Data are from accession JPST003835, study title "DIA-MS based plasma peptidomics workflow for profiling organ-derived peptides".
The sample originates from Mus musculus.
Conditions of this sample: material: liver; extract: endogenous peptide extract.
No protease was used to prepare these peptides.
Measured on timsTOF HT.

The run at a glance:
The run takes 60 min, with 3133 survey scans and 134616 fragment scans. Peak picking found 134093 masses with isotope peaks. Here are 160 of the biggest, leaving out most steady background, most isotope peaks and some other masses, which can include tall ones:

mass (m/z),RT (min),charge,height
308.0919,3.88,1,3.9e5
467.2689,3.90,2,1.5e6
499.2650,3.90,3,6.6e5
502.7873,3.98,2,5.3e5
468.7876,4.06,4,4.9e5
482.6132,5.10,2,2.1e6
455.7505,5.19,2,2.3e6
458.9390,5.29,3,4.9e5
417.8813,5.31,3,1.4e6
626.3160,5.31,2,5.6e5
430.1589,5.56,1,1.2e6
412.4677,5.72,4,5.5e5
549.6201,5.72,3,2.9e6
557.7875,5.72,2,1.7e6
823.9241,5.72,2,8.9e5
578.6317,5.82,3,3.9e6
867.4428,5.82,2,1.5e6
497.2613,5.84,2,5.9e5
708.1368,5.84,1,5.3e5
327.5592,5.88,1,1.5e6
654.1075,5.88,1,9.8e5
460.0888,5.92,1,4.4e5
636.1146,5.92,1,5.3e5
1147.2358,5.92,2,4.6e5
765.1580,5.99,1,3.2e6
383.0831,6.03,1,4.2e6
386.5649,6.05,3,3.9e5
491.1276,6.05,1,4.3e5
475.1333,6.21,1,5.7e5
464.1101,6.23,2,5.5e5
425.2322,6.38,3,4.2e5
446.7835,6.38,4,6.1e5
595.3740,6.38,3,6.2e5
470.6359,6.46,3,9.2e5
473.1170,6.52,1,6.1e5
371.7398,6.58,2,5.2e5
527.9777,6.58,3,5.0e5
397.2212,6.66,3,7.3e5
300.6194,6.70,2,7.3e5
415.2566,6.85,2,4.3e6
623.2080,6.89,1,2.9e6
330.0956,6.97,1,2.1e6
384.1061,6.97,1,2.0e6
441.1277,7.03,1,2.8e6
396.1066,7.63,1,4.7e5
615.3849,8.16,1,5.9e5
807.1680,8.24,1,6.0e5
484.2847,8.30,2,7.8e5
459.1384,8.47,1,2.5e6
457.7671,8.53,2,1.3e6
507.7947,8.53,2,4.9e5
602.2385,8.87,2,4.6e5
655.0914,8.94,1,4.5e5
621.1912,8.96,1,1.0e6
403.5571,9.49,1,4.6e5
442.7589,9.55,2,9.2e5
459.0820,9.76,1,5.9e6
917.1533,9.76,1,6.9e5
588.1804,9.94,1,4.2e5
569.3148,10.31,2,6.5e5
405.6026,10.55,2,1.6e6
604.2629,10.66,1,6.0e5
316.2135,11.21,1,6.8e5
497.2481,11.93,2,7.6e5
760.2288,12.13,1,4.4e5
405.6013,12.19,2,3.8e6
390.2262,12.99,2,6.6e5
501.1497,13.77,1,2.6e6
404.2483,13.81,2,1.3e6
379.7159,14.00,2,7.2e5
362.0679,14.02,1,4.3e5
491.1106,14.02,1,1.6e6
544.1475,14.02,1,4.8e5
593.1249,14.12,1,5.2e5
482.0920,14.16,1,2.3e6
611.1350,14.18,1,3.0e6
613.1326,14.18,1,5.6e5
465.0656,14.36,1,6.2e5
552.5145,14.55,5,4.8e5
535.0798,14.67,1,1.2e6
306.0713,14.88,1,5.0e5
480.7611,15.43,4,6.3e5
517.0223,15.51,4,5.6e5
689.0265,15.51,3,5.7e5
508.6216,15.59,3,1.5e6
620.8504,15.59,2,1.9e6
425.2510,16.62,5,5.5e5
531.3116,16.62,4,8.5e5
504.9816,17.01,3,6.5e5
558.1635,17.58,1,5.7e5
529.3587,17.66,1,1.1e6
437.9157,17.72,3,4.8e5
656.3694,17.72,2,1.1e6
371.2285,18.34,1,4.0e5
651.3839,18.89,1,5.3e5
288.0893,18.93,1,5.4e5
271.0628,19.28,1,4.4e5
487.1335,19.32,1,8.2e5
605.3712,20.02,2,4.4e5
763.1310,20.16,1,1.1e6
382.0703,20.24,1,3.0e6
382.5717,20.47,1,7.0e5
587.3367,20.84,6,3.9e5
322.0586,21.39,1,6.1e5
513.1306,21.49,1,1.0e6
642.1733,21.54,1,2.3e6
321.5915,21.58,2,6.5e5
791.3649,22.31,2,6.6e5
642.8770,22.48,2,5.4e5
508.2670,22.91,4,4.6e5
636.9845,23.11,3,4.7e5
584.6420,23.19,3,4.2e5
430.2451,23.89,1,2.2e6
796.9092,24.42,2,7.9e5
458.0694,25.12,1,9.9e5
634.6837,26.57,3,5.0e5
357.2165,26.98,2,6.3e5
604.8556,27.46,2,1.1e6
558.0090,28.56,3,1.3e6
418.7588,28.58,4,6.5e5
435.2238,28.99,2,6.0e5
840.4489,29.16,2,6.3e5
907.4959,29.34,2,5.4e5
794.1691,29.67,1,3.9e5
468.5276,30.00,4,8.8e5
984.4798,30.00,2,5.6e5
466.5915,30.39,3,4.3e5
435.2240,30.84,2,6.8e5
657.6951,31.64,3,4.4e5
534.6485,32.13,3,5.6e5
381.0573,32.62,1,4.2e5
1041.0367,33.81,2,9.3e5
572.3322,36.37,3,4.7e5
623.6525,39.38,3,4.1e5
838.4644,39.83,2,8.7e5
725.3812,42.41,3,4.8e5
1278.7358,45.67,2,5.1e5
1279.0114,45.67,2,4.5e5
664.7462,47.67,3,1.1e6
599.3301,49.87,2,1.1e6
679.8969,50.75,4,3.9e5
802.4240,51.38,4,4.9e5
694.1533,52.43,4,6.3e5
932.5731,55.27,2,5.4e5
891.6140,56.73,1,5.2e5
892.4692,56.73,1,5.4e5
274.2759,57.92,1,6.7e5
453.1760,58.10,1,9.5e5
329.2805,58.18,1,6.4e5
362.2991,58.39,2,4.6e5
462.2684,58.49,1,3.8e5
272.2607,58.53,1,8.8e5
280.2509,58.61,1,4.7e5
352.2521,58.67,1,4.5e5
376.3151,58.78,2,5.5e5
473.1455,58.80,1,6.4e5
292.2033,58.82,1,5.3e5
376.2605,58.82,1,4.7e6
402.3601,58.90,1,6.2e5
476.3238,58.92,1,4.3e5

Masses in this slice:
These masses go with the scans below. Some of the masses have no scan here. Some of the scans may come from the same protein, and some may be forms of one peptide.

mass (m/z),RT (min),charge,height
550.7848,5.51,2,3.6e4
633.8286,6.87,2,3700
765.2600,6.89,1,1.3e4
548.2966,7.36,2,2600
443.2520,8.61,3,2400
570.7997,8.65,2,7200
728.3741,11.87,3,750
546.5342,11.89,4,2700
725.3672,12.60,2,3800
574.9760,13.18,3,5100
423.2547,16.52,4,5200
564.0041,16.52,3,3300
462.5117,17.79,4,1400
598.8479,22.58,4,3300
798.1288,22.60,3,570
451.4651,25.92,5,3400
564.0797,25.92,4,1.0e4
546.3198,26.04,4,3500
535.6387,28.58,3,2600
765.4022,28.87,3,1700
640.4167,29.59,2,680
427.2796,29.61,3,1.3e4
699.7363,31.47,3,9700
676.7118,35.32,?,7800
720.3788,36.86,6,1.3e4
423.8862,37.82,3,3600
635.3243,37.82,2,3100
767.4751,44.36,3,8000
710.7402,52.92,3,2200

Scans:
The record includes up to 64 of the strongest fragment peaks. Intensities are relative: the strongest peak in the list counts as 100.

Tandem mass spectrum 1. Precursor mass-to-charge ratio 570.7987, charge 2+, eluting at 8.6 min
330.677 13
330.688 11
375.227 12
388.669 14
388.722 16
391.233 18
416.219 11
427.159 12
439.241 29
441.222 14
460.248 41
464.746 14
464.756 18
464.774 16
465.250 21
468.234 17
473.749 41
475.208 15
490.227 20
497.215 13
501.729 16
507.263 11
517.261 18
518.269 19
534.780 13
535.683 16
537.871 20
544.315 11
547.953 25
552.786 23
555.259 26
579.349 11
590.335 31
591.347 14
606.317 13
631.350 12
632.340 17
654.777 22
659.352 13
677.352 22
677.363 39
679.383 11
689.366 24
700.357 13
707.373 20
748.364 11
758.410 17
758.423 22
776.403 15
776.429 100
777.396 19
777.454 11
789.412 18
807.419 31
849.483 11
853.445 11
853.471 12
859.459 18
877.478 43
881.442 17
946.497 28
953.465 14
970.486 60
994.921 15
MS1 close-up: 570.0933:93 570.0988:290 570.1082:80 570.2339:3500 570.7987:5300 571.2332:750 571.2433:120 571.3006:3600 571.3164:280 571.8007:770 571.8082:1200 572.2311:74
Fragment matches: 807.419 is y8 | 970.486 is y9 +Y | 590.335 is b5 | 677.363 is b6 +S | 776.429 is b7 +V | 388.722 is b7^2+ | 877.478 is b8 +T | 439.241 is b8^2+ | 789.412 is y8-18 | 953.465 is y9-17 | 659.352 is b6-18 | 330.677 is b6-17^2+ | 758.423 is b7-18 | 859.459 is b8-18 | 946.497 is b9-18 | 473.749 is b9-18^2+ | 517.261 is b10-18^2+ | 849.483 is a8 | 391.233 is int. VYK
Peptide call: AVYKQSVTSSA
How sure: very high

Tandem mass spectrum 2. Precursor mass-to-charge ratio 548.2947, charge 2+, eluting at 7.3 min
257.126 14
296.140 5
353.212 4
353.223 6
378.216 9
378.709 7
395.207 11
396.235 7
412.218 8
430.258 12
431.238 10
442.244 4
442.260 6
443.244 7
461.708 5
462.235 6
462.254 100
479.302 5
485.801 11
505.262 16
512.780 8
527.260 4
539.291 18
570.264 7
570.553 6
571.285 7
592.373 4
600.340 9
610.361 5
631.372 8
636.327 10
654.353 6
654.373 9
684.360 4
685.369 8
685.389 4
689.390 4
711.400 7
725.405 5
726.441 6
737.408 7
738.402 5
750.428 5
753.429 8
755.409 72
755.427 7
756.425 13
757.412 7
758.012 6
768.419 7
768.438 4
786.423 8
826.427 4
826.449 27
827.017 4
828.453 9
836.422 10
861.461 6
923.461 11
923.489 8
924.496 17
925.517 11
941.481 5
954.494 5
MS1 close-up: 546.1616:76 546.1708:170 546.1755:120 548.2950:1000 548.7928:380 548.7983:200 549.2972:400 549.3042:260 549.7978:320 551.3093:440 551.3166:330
Fragment matches: 257.126 is y2 +TH | 442.244 is y4 +KG | 571.285 is y5 +E | 684.360 is y6 +L | 755.409 is y7 +A | 826.449 is y8 +A | 923.489 is y9 +P | 462.254 is y9^2+ | 512.780 is y10^2+ +T | 412.218 is b5 | 654.353 is b7 +LE | 296.140 is y3-18 | 737.408 is y7-18 | 636.327 is b7-18 | 539.291 is p-18^2+ | 353.223 is int. PAAL | 610.361 is int. PAALEK
Peptide call: ATPAALEKGTH
How sure: very high

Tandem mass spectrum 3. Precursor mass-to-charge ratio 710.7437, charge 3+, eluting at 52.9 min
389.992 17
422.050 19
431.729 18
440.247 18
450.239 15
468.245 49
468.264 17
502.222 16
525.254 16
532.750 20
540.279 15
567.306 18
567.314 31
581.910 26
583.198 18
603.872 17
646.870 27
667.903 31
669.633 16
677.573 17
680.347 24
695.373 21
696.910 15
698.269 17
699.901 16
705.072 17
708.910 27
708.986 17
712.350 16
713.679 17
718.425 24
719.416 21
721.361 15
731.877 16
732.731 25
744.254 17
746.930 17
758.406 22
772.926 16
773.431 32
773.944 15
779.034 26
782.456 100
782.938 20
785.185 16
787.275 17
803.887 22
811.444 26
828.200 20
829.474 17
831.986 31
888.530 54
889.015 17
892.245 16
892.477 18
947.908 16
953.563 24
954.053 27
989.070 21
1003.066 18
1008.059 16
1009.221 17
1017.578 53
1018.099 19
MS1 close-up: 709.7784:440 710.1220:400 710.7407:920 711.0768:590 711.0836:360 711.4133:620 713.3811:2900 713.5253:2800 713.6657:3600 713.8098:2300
Fragment matches: 667.903 is y10^2+ | 718.425 is y11^2+ +T | 782.456 is y12^2+ +Q | 831.986 is y13^2+ +V | 888.530 is y14^2+ +L | 468.245 is b5 | 567.314 is b6 +V | 695.373 is b7 +Q | 773.944 is y12-17^2+ | 450.239 is b5-18 | 440.247 is a5 | 705.072 is p-17^3+
Peptide call: PGAELVQTPLQLYRYLLR
How sure: high

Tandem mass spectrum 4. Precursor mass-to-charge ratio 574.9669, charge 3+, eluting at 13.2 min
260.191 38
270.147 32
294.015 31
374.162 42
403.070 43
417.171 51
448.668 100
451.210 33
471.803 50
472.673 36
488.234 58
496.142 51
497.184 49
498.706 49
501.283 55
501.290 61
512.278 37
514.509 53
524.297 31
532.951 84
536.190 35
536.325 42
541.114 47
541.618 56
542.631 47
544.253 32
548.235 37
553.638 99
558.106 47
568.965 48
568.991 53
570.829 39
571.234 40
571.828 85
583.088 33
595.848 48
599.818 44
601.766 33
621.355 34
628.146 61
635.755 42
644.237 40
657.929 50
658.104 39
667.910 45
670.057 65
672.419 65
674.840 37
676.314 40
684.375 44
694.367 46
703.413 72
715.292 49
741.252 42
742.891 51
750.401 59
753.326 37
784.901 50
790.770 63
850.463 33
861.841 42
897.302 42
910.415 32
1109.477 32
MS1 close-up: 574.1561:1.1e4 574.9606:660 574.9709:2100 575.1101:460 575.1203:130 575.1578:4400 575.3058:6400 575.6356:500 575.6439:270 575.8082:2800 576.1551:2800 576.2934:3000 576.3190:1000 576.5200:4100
Fragment matches: 471.803 is y8^2+ | 536.325 is y9^2+ +E | 742.891 is y12^2+ +M[Oxidation]EH | 448.668 is b7^2+ | 595.848 is y10-18^2+ | 784.901 is y13-17^2+ | 497.184 is b4-18 | 553.638 is p-64^3+ | 568.965 is p-18^3+
Peptide call: HTM[Oxidation]EHEDVIQIVKK
How sure: low

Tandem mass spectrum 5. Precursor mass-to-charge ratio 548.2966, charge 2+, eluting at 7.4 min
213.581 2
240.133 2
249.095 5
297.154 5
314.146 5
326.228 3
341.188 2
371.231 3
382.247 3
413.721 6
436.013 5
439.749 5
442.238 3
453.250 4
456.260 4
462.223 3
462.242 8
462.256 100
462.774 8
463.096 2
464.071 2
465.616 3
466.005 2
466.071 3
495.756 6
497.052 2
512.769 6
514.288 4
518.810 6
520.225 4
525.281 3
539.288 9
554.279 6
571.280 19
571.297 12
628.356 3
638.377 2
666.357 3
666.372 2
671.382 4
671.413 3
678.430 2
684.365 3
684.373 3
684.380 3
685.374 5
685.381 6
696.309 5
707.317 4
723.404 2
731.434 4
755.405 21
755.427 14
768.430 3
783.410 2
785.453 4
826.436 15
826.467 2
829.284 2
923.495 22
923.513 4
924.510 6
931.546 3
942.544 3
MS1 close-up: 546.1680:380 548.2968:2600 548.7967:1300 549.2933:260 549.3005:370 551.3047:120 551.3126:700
The same precursor as scan 2 and at about the same time. The peaks in common include scan 2's y4, y5, y6, y7, y8, y9, y9^2+ and y10^2+.
Fragment matches: 314.146 is y3 +GTH | 442.238 is y4 +K | 571.280 is y5 +E | 684.365 is y6 +L | 755.405 is y7 +A | 826.436 is y8 +A | 413.721 is y8^2+ | 923.495 is y9 +P | 462.256 is y9^2+ | 512.769 is y10^2+ +T | 341.188 is b4 | 666.357 is y6-18 | 453.250 is y9-18^2+ | 462.242 is b10-17^2+ | 539.288 is p-18^2+ | 240.133 is int. PAA
Peptide call: ATPAALEKGTH
How sure: very high

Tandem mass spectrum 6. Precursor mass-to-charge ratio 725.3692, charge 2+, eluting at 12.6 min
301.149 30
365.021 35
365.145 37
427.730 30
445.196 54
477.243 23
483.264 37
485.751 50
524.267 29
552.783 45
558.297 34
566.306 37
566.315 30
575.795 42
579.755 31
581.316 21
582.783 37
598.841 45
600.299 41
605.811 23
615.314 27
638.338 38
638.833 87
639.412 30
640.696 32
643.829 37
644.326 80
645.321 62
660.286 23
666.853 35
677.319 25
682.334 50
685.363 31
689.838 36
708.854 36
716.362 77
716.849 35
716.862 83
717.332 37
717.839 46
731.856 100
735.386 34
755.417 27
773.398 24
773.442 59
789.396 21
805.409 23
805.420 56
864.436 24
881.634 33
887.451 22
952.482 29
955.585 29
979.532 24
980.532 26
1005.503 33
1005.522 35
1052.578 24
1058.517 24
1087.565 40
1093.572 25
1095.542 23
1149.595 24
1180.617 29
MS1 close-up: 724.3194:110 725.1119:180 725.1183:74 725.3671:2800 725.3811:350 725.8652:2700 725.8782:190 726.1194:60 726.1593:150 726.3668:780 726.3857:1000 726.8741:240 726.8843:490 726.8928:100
Fragment matches: 301.149 is y3 +PGQ | 445.196 is y5 +SG | 558.297 is y6 +L | 645.321 is y7 +S | 773.398 is y8 +K | 887.451 is y9 +N | 677.319 is b5 | 805.409 is b6 +K | 1005.522 is b8 +SL | 1149.595 is b10 +SG | 755.417 is y8-18 | 660.286 is b5-17 | 615.314 is b11-17^2+ | 643.829 is b12-17^2+ | 716.362 is p-18^2+ | 716.849 is p-17^2+ | 716.862 is p-18^2+ isotope
Peptide call: RQFMNKSLSGPGQ
How sure: very high

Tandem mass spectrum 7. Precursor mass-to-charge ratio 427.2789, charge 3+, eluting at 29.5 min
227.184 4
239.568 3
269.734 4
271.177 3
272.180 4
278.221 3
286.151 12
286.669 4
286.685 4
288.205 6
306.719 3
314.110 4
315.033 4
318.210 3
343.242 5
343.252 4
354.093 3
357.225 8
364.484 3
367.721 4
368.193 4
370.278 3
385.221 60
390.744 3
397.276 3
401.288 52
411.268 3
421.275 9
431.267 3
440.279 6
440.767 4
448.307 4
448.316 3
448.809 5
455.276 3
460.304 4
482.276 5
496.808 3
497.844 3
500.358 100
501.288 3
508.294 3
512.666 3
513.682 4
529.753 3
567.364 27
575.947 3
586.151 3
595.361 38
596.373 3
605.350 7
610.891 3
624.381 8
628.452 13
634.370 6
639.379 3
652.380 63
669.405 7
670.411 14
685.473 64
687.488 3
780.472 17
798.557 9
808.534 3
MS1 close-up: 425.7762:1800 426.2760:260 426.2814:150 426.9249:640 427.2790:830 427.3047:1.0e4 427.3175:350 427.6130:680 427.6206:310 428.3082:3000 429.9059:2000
Fragment matches: 288.205 is y2 +LR | 401.288 is y3 +L | 500.358 is y4 +V | 628.452 is y5 +K | 685.473 is y6 +G | 343.242 is y6^2+ | 798.557 is y7 +L | 448.307 is y8^2+ +P | 497.844 is y9^2+ +V | 286.151 is b2 +[Acetyl]-SR | 385.221 is b3 +V | 482.276 is b4 +P | 595.361 is b5 +L | 652.380 is b6 +G | 780.472 is b7 +K | 390.744 is b7^2+ | 440.279 is b8^2+ +V | 496.808 is b9^2+ +L | 271.177 is y2-17 | 368.193 is b3-17 | 634.370 is b6-18 | 431.267 is b8-18^2+ | 357.225 is a3 | 567.364 is a5 | 624.381 is a6 | 421.275 is p-18^3+
Peptide call: [Acetyl]-SRVPLGKVLLR
How sure: very high

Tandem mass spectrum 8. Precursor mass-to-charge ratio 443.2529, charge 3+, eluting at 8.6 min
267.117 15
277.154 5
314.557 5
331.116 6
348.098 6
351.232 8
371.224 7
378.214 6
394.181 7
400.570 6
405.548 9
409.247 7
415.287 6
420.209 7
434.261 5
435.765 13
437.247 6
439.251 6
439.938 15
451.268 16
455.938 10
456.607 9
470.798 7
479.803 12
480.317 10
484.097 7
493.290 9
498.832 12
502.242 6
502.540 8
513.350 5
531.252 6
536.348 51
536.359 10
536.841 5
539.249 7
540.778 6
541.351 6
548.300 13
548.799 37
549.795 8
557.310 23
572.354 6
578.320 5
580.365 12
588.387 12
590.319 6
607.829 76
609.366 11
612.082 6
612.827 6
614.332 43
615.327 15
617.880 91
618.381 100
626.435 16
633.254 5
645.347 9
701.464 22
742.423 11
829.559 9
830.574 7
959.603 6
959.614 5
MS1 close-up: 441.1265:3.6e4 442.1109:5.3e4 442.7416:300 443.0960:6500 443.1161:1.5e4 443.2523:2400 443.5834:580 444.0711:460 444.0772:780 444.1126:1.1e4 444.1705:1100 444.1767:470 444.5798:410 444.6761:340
Fragment matches: 451.268 is y3 +LYR | 614.332 is y4 +Y | 742.423 is y5 +K | 435.765 is y6^2+ +K | 557.310 is y8^2+ +QD | 607.829 is y9^2+ +T | 548.300 is y8-18^2+ | 548.799 is y8-17^2+ | 437.247 is p-18^3+
Peptide call: LTQDKKYLYR
How sure: very high

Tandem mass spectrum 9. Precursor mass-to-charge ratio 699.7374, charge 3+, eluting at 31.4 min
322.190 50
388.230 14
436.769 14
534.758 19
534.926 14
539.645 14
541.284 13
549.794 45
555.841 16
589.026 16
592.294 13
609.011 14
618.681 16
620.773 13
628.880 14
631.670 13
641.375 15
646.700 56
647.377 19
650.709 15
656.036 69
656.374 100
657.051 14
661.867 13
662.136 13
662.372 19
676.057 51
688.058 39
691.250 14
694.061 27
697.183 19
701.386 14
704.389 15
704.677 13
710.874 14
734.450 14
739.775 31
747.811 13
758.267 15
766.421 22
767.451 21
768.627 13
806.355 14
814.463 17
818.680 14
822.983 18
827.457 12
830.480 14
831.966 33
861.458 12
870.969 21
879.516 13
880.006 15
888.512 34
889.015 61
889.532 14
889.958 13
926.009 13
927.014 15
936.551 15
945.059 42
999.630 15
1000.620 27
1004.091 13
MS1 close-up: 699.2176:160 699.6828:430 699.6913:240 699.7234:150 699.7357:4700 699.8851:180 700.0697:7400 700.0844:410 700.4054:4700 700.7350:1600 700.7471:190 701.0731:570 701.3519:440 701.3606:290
Fragment matches: 999.630 is y9 | 767.451 is y13^2+ | 831.966 is y14^2+ +E | 888.512 is y15^2+ +I | 945.059 is y16^2+ +L | 676.057 is y17^3+ +H | 322.190 is b3 +AHL | 549.794 is b9^2+ | 662.372 is b11^2+ +PK | 927.014 is b16^2+ | 555.841 is y10-17^2+ | 628.880 is y11-18^2+ | 879.516 is y15-18^2+ | 880.006 is y15-17^2+ | 936.551 is y16-17^2+ | 541.284 is b9-17^2+ | 710.874 is b12-17^2+ | 861.458 is b15-18^2+ | 694.061 is p-17^3+ | 889.015 is y15^2+ isotope
Peptide call: AHLIEKMFQPKNSKSLLL
How sure: high

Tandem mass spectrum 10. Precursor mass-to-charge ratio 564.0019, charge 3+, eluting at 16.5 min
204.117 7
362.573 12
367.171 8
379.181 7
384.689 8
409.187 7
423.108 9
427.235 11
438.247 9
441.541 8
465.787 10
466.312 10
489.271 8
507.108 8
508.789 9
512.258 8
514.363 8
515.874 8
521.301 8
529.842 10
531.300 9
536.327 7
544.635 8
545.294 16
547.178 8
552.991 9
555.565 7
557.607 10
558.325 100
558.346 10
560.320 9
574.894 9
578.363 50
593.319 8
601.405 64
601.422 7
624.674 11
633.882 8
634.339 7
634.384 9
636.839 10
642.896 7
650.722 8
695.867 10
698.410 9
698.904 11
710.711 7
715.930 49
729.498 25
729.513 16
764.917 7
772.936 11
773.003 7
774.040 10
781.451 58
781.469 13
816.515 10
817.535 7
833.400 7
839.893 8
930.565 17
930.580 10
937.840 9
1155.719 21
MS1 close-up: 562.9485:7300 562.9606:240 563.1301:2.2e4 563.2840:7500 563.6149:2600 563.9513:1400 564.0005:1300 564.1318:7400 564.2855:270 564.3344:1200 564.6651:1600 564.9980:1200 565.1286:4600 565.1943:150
Fragment matches: 514.363 is y4 | 601.405 is y5 +S | 729.498 is y6 +K | 816.515 is y7 +S | 930.580 is y8 +N | 465.787 is y8^2+ | 529.842 is y9^2+ +K | 1155.719 is y10 +P | 578.363 is y10^2+ | 715.930 is y12^2+ +FQ | 781.451 is y13^2+ +M | 521.301 is y13^3+ | 545.294 is b9^2+ | 633.882 is y11-17^2+ | 772.936 is y13-17^2+ | 636.839 is b11-17^2+ | 558.325 is p-17^3+ | 634.384 is y11-17^2+ isotope
Peptide call: KMFQPKNSKSLLLR
How sure: very high

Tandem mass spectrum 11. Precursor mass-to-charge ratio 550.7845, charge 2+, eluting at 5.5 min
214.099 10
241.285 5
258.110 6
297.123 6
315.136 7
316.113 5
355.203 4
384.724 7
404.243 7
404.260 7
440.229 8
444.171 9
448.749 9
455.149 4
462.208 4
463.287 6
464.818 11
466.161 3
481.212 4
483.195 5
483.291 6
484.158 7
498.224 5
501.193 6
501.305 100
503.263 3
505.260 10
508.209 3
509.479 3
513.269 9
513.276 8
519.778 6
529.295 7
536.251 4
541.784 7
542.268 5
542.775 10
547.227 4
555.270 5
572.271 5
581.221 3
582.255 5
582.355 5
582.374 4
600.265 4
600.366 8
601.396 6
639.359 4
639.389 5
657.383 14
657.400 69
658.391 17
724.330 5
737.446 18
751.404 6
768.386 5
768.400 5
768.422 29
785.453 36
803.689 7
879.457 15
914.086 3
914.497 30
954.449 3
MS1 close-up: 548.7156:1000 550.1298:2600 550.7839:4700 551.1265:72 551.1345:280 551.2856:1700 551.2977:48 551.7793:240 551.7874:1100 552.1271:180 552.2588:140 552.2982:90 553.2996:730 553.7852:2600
Fragment matches: 404.243 is y3 +KEK | 501.305 is y4 +P | 600.366 is y5 +V | 657.400 is y6 +G | 785.453 is y7 +Q | 914.497 is y8 +E | 316.113 is b3 +GEE | 444.171 is b4 +Q | 501.193 is b5 +G | 600.265 is b6 +V | 954.449 is b9 +PKE | 483.291 is y4-18 | 582.355 is y5-18 | 639.389 is y6-18 | 768.422 is y7-17 | 448.749 is y8-18^2+ | 513.269 is y9-18^2+ | 484.158 is b5-17 | 582.255 is b6-18 | 541.784 is p-18^2+ | 542.268 is p-17^2+ | 258.110 is int. EQ
Peptide call: GEEQGVPKEK
How sure: very high

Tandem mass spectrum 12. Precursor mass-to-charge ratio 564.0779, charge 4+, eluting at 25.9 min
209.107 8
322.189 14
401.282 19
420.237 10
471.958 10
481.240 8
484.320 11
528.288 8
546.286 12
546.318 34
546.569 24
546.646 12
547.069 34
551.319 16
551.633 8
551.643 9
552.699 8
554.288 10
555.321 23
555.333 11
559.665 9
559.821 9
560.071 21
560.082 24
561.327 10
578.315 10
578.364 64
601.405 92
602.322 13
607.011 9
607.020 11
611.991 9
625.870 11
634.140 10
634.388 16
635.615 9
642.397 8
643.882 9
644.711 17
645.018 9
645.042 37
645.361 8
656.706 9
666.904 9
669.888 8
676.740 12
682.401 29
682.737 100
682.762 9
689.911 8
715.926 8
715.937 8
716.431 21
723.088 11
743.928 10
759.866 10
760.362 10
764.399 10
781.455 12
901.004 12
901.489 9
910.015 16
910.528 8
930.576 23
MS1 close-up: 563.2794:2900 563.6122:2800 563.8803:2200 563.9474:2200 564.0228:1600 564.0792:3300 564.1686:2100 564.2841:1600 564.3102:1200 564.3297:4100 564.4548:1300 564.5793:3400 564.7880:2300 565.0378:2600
Against scan 10, the neutral mass is about 563.30 Da heavier. The peaks in common include that scan's y5, y8, y10^2+, y12^2+ and y13^2+.
Fragment matches: 401.282 is y3 +LLR | 601.405 is y5 +SL | 930.576 is y8 +NSK | 578.364 is y10^2+ +PK | 642.397 is y11^2+ +Q | 715.926 is y12^2+ +F | 781.455 is y13^2+ +M | 910.015 is y15^2+ +EK | 607.011 is y15^3+ | 644.711 is y16^3+ +I | 682.401 is y17^3+ +L | 546.318 is y18^4+ +H | 209.107 is b2 +AH | 322.189 is b3 +L | 551.633 is b14^3+ | 901.004 is y15-18^2+ | 901.489 is y15-17^2+ | 559.821 is p-17^4+ | 546.569 is y18^4+ isotope | 560.071 is p-17^4+ isotope | 645.042 is y16^3+ isotope
Peptide call: AHLIEKMFQPKNSKSLLLR
How sure: very high

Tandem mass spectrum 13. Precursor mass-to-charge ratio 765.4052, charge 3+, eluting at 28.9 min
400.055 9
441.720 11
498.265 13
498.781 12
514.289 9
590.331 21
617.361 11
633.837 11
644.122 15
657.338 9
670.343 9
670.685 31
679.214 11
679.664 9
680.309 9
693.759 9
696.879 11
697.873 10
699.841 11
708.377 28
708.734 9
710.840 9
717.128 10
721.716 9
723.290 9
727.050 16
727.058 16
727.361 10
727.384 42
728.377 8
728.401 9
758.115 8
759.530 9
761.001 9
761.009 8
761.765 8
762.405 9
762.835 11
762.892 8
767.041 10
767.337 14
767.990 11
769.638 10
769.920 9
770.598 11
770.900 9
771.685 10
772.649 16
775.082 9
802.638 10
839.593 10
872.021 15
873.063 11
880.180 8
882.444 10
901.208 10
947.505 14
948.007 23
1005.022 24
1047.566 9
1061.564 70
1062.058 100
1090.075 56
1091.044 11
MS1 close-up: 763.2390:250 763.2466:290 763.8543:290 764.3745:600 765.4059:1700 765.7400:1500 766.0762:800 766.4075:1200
Fragment matches: 514.289 is y5 | 882.444 is b8 | 441.720 is b8^2+ | 498.265 is b9^2+ +L | 590.331 is b11^2+ +LA | 633.837 is b12^2+ +S | 697.873 is b13^2+ +Q | 762.405 is b14^2+ +E | 947.505 is b17^2+ +KEL | 1005.022 is b18^2+ +D | 1061.564 is b19^2+ +L | 1090.075 is b20^2+ +G | 948.007 is b17^2+ isotope | 1062.058 is b19^2+ isotope
Peptide call: KPREDGAQLLASQEKELDLGP
How sure: very high

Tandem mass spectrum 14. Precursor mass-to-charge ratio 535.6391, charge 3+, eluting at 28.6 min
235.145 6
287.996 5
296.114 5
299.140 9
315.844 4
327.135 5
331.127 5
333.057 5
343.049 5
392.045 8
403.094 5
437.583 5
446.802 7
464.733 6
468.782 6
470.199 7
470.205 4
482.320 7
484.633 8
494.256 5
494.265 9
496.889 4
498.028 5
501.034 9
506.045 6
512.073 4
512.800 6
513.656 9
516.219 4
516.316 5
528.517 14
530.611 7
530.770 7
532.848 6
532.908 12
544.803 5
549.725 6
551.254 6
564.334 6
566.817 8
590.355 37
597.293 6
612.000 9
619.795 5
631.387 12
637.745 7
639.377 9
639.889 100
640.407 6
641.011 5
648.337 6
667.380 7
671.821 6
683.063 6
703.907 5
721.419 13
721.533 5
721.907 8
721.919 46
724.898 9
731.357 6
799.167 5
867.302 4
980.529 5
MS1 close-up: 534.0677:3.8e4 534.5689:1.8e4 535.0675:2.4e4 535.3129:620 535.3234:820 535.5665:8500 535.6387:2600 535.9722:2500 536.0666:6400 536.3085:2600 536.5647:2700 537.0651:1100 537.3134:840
Fragment matches: 446.802 is y7^2+ | 482.320 is y8^2+ +A | 532.848 is y9^2+ +T | 590.355 is y10^2+ +D | 639.889 is y11^2+ +V | 721.419 is y12^2+ +Y | 327.135 is b2 +YY | 631.387 is y11-17^2+ | 299.140 is a2
Peptide call: YYVDTAVRHVLLR
How sure: very high

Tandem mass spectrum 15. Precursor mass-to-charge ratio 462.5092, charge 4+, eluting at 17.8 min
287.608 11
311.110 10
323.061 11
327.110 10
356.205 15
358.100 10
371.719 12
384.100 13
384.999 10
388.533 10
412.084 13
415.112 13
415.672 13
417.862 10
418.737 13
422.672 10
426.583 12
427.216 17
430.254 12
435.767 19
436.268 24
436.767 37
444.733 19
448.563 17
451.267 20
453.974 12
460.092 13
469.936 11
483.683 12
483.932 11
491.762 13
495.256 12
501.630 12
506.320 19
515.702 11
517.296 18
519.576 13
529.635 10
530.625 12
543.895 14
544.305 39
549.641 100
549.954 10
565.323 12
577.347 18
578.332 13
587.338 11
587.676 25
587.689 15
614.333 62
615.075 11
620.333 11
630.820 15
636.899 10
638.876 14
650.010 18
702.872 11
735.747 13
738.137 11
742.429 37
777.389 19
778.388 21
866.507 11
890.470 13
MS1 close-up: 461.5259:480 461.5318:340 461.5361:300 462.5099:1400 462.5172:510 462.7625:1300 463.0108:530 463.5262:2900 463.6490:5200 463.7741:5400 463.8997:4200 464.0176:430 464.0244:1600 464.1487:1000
Against scan 8, the neutral mass is about 519.27 Da heavier. Shared peaks include scan 8's y3, y4, y5 and y6^2+.
Fragment matches: 451.267 is y3 +LYR | 614.333 is y4 +Y | 742.429 is y5 +K | 371.719 is y5^2+ | 435.767 is y6^2+ +K | 549.641 is y12^3+ | 587.338 is y13^3+ +L | 544.305 is b9-18^2+
Peptide call: SLYRLTQDKKYLYR
How sure: high

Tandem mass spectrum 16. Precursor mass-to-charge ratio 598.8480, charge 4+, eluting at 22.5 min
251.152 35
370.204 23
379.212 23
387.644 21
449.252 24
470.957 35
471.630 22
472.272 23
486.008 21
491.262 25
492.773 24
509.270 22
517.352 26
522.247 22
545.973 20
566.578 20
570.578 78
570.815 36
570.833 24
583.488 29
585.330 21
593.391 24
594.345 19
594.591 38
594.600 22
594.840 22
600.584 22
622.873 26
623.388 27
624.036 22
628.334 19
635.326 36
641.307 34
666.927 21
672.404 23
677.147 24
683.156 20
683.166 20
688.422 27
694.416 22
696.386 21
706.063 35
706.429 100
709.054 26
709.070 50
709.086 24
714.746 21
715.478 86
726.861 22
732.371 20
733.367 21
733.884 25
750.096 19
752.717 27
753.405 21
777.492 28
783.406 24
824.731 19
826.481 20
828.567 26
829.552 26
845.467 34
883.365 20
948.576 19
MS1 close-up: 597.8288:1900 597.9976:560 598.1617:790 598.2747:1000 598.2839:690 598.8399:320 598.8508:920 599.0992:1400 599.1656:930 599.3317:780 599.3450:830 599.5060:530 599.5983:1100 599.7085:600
Fragment matches: 715.478 is y6 | 828.567 is y7 +L | 470.957 is y12^3+ | 714.746 is y18^3+ | 570.578 is y19^4+ +H | 251.152 is b2 +LH | 379.212 is b3 +Q | 635.326 is b5 +QQ | 732.371 is b6 +P | 845.467 is b7 +L | 733.367 is b12^2+ | 594.345 is p-18^4+ | 594.591 is p-17^4+ | 522.247 is int. HQQQ | 570.833 is y19^4+ isotope | 594.600 is p-18^4+ isotope | 594.840 is p-17^4+ isotope
Peptide call: LHQQQPLHPEWAVLAKKQLK
How sure: high

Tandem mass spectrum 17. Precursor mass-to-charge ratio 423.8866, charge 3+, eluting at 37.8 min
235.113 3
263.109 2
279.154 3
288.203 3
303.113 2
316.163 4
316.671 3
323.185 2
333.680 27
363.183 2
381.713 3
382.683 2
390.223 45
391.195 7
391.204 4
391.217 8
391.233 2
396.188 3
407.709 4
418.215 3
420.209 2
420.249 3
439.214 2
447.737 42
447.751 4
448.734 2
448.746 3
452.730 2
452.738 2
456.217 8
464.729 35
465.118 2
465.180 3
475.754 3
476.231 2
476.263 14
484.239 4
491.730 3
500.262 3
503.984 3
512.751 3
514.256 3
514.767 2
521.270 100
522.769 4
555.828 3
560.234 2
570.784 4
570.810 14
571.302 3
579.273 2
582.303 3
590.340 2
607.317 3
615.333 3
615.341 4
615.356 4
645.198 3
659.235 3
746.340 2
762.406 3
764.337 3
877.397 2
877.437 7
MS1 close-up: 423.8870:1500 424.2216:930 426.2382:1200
Fragment matches: 288.203 is y2 +RL | 476.263 is y4 +GM | 390.223 is y6^2+ +FR | 447.737 is y7^2+ +D | 521.270 is y8^2+ +F | 570.810 is y9^2+ +V | 491.730 is b8^2+ | 615.341 is y5-17 | 762.406 is y6-17 | 381.713 is y6-17^2+ | 877.437 is y7-17 | 512.751 is y8-17^2+ | 418.215 is p-17^3+ | 476.231 is int. DFRG
Peptide call: EVFDFRGMRL
How sure: very high

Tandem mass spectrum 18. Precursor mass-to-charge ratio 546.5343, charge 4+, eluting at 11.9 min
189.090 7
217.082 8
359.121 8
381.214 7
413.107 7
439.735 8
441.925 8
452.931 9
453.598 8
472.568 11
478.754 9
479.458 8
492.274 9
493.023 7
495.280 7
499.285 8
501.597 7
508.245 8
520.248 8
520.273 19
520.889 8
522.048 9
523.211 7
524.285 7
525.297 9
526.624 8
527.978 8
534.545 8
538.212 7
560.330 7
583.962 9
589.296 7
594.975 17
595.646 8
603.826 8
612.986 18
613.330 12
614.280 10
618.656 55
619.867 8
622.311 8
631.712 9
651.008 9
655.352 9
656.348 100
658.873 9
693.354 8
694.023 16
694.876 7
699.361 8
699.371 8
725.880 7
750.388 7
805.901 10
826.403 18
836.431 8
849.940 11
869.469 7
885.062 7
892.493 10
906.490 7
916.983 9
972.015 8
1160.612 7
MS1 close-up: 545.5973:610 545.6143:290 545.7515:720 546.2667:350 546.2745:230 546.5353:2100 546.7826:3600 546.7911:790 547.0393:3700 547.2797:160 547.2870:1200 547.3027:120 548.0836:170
Fragment matches: 826.403 is y7 | 594.975 is y15^3+ | 618.656 is y16^3+ +A | 656.348 is y17^3+ +L | 699.361 is y18^3+ +E | 217.082 is b2 +SE | 189.090 is a2
Peptide call: SELAQARDETKKTQNDVLH
How sure: high

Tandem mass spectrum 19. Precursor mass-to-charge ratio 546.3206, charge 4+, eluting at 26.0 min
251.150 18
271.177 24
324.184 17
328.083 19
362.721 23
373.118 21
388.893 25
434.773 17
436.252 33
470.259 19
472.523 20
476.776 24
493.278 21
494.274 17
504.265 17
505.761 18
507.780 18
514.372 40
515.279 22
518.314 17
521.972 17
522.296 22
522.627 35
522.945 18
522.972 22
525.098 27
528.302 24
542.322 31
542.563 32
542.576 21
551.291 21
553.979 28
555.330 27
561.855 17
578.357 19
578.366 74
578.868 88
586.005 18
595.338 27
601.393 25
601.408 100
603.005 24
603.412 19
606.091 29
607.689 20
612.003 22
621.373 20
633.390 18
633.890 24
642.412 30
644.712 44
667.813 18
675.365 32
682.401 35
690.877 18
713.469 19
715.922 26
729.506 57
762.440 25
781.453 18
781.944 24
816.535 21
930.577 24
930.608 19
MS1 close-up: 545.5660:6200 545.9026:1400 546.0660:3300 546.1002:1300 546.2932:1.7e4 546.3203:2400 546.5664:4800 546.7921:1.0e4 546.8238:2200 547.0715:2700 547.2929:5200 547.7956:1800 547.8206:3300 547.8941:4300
Against scan 12, this peptide measures about 71.03 Da lighter. Shared peaks include scan 12's y5, y8, y10^2+, y12^2+, y13^2+, y16^3+ and y17^3+.
Fragment matches: 514.372 is y4 | 601.408 is y5 +S | 729.506 is y6 +K | 816.535 is y7 +S | 930.577 is y8 +N | 578.366 is y10^2+ +PK | 715.922 is y12^2+ +FQ | 781.453 is y13^2+ +M | 644.712 is y16^3+ +IEK | 682.401 is y17^3+ +L | 251.150 is b2 +HL | 493.278 is b4 +IE | 621.373 is b5 +K | 271.177 is y2-17 | 633.390 is y11-18^2+ | 633.890 is y11-17^2+ | 505.761 is b8-17^2+ | 675.365 is b11-17^2+ | 555.330 is int. PKNSK | 578.868 is y10^2+ isotope
Peptide call: HLIEKMFQPKNSKSLLLR
How sure: very high

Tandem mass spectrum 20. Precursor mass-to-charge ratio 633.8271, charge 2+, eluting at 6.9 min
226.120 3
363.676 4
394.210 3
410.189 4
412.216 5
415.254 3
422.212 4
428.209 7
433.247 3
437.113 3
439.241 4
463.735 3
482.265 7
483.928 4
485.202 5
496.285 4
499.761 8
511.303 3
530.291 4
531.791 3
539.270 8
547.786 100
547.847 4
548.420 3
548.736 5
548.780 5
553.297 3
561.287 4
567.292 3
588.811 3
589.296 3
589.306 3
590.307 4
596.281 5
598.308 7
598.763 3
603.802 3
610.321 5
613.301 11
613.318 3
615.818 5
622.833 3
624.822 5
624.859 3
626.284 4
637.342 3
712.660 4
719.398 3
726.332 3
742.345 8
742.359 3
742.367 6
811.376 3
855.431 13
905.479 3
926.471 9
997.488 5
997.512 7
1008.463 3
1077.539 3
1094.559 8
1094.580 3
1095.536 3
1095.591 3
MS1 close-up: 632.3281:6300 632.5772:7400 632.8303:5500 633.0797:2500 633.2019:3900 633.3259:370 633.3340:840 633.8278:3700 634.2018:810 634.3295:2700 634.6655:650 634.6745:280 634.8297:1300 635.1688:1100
Relative to scan 5, this peptide measures about 171.06 Da heavier. Shifted by that mass: scan 5's y3 to 485.202 (y5 here), y4 to 613.301 (y6 here), y5 to 742.345 (y7 here), y6 to 855.431 (y8 here), y7 to 926.471 (y9 here).
Fragment matches: 485.202 is y5 | 613.301 is y6 +K | 742.345 is y7 +E | 855.431 is y8 +L | 926.471 is y9 +A | 463.735 is y9^2+ | 997.512 is y10 +A | 1094.559 is y11 +P | 547.786 is y11^2+ | 598.308 is y12^2+ +T | 412.216 is b5 | 596.281 is y6-17 | 1077.539 is y11-17 | 539.270 is y11-17^2+ | 589.306 is y12-18^2+ | 394.210 is b5-18 | 530.291 is b11-18^2+ | 624.822 is p-18^2+
Peptide call: ATPAALEKGTHNG
How sure: very high

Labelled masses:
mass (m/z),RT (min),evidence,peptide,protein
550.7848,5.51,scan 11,GEEQGVPKEK,Mmut
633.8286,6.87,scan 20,ATPAALEKGTHNG,Slc10a1
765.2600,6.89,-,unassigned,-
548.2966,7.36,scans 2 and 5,ATPAALEKGTH,Slc10a1
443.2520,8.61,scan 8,LTQDKKYLYR,Lancl2
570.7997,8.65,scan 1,AVYKQSVTSSA,Nckap1
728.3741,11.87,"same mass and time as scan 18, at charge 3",SELAQARDETKKTQNDVLH,Rdx
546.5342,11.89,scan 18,SELAQARDETKKTQNDVLH,Rdx
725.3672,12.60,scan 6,RQFMNKSLSGPGQ,Arpc3
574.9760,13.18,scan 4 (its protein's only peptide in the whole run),HTM[Oxidation]EHEDVIQIVKK (uncertain),"Drg2, if the peptide is right (rests on one peptide)"
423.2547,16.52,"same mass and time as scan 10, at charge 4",KMFQPKNSKSLLLR,Mmut
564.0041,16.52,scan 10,KMFQPKNSKSLLLR,Mmut
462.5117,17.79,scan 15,SLYRLTQDKKYLYR,Lancl2
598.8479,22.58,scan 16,LHQQQPLHPEWAVLAKKQLK,Mmut
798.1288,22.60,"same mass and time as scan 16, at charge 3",LHQQQPLHPEWAVLAKKQLK,Mmut
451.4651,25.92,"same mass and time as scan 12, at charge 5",AHLIEKMFQPKNSKSLLLR,Mmut
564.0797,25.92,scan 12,AHLIEKMFQPKNSKSLLLR,Mmut
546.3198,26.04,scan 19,HLIEKMFQPKNSKSLLLR,Mmut
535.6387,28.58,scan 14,YYVDTAVRHVLLR,Rps3
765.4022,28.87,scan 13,KPREDGAQLLASQEKELDLGP,Mrps30
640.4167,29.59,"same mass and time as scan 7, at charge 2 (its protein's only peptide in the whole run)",[Acetyl]-SRVPLGKVLLR,Nkapd1 (rests on one peptide)
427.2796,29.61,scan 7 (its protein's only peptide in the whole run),[Acetyl]-SRVPLGKVLLR,Nkapd1 (rests on one peptide)
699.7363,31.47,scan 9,AHLIEKMFQPKNSKSLLL,Mmut
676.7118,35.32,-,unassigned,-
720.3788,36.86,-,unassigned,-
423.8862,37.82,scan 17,EVFDFRGMRL,Nckap1
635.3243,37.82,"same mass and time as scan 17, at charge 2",EVFDFRGMRL,Nckap1
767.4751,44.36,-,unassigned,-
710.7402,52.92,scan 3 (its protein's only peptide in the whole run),PGAELVQTPLQLYRYLLR,Lyrm9 (rests on one peptide)

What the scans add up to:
- Scans 1 and 17: 2 peptides of Nck-associated protein 1 (Nckap1, P28660). These scans cover residues 479-488 and 1118-1128 of its 1128 residues.
- Scans 2, 5 and 20: 2 peptides of Hepatic sodium/bile acid cotransporter (Slc10a1, O08705). These scans cover residues 329-341 of its 362 residues.
- Scans 8 and 15: 2 peptides of LanC-like protein 2 (Lancl2, Q9JJK2). These scans cover residues 379-392 of its 450 residues.
- Scans 9, 10, 11, 12, 16 and 19: 6 peptides of Methylmalonyl-CoA mutase, mitochondrial (Mmut, P16332). These scans cover residues 31-50, 201-210 and 328-346 of its 748 residues.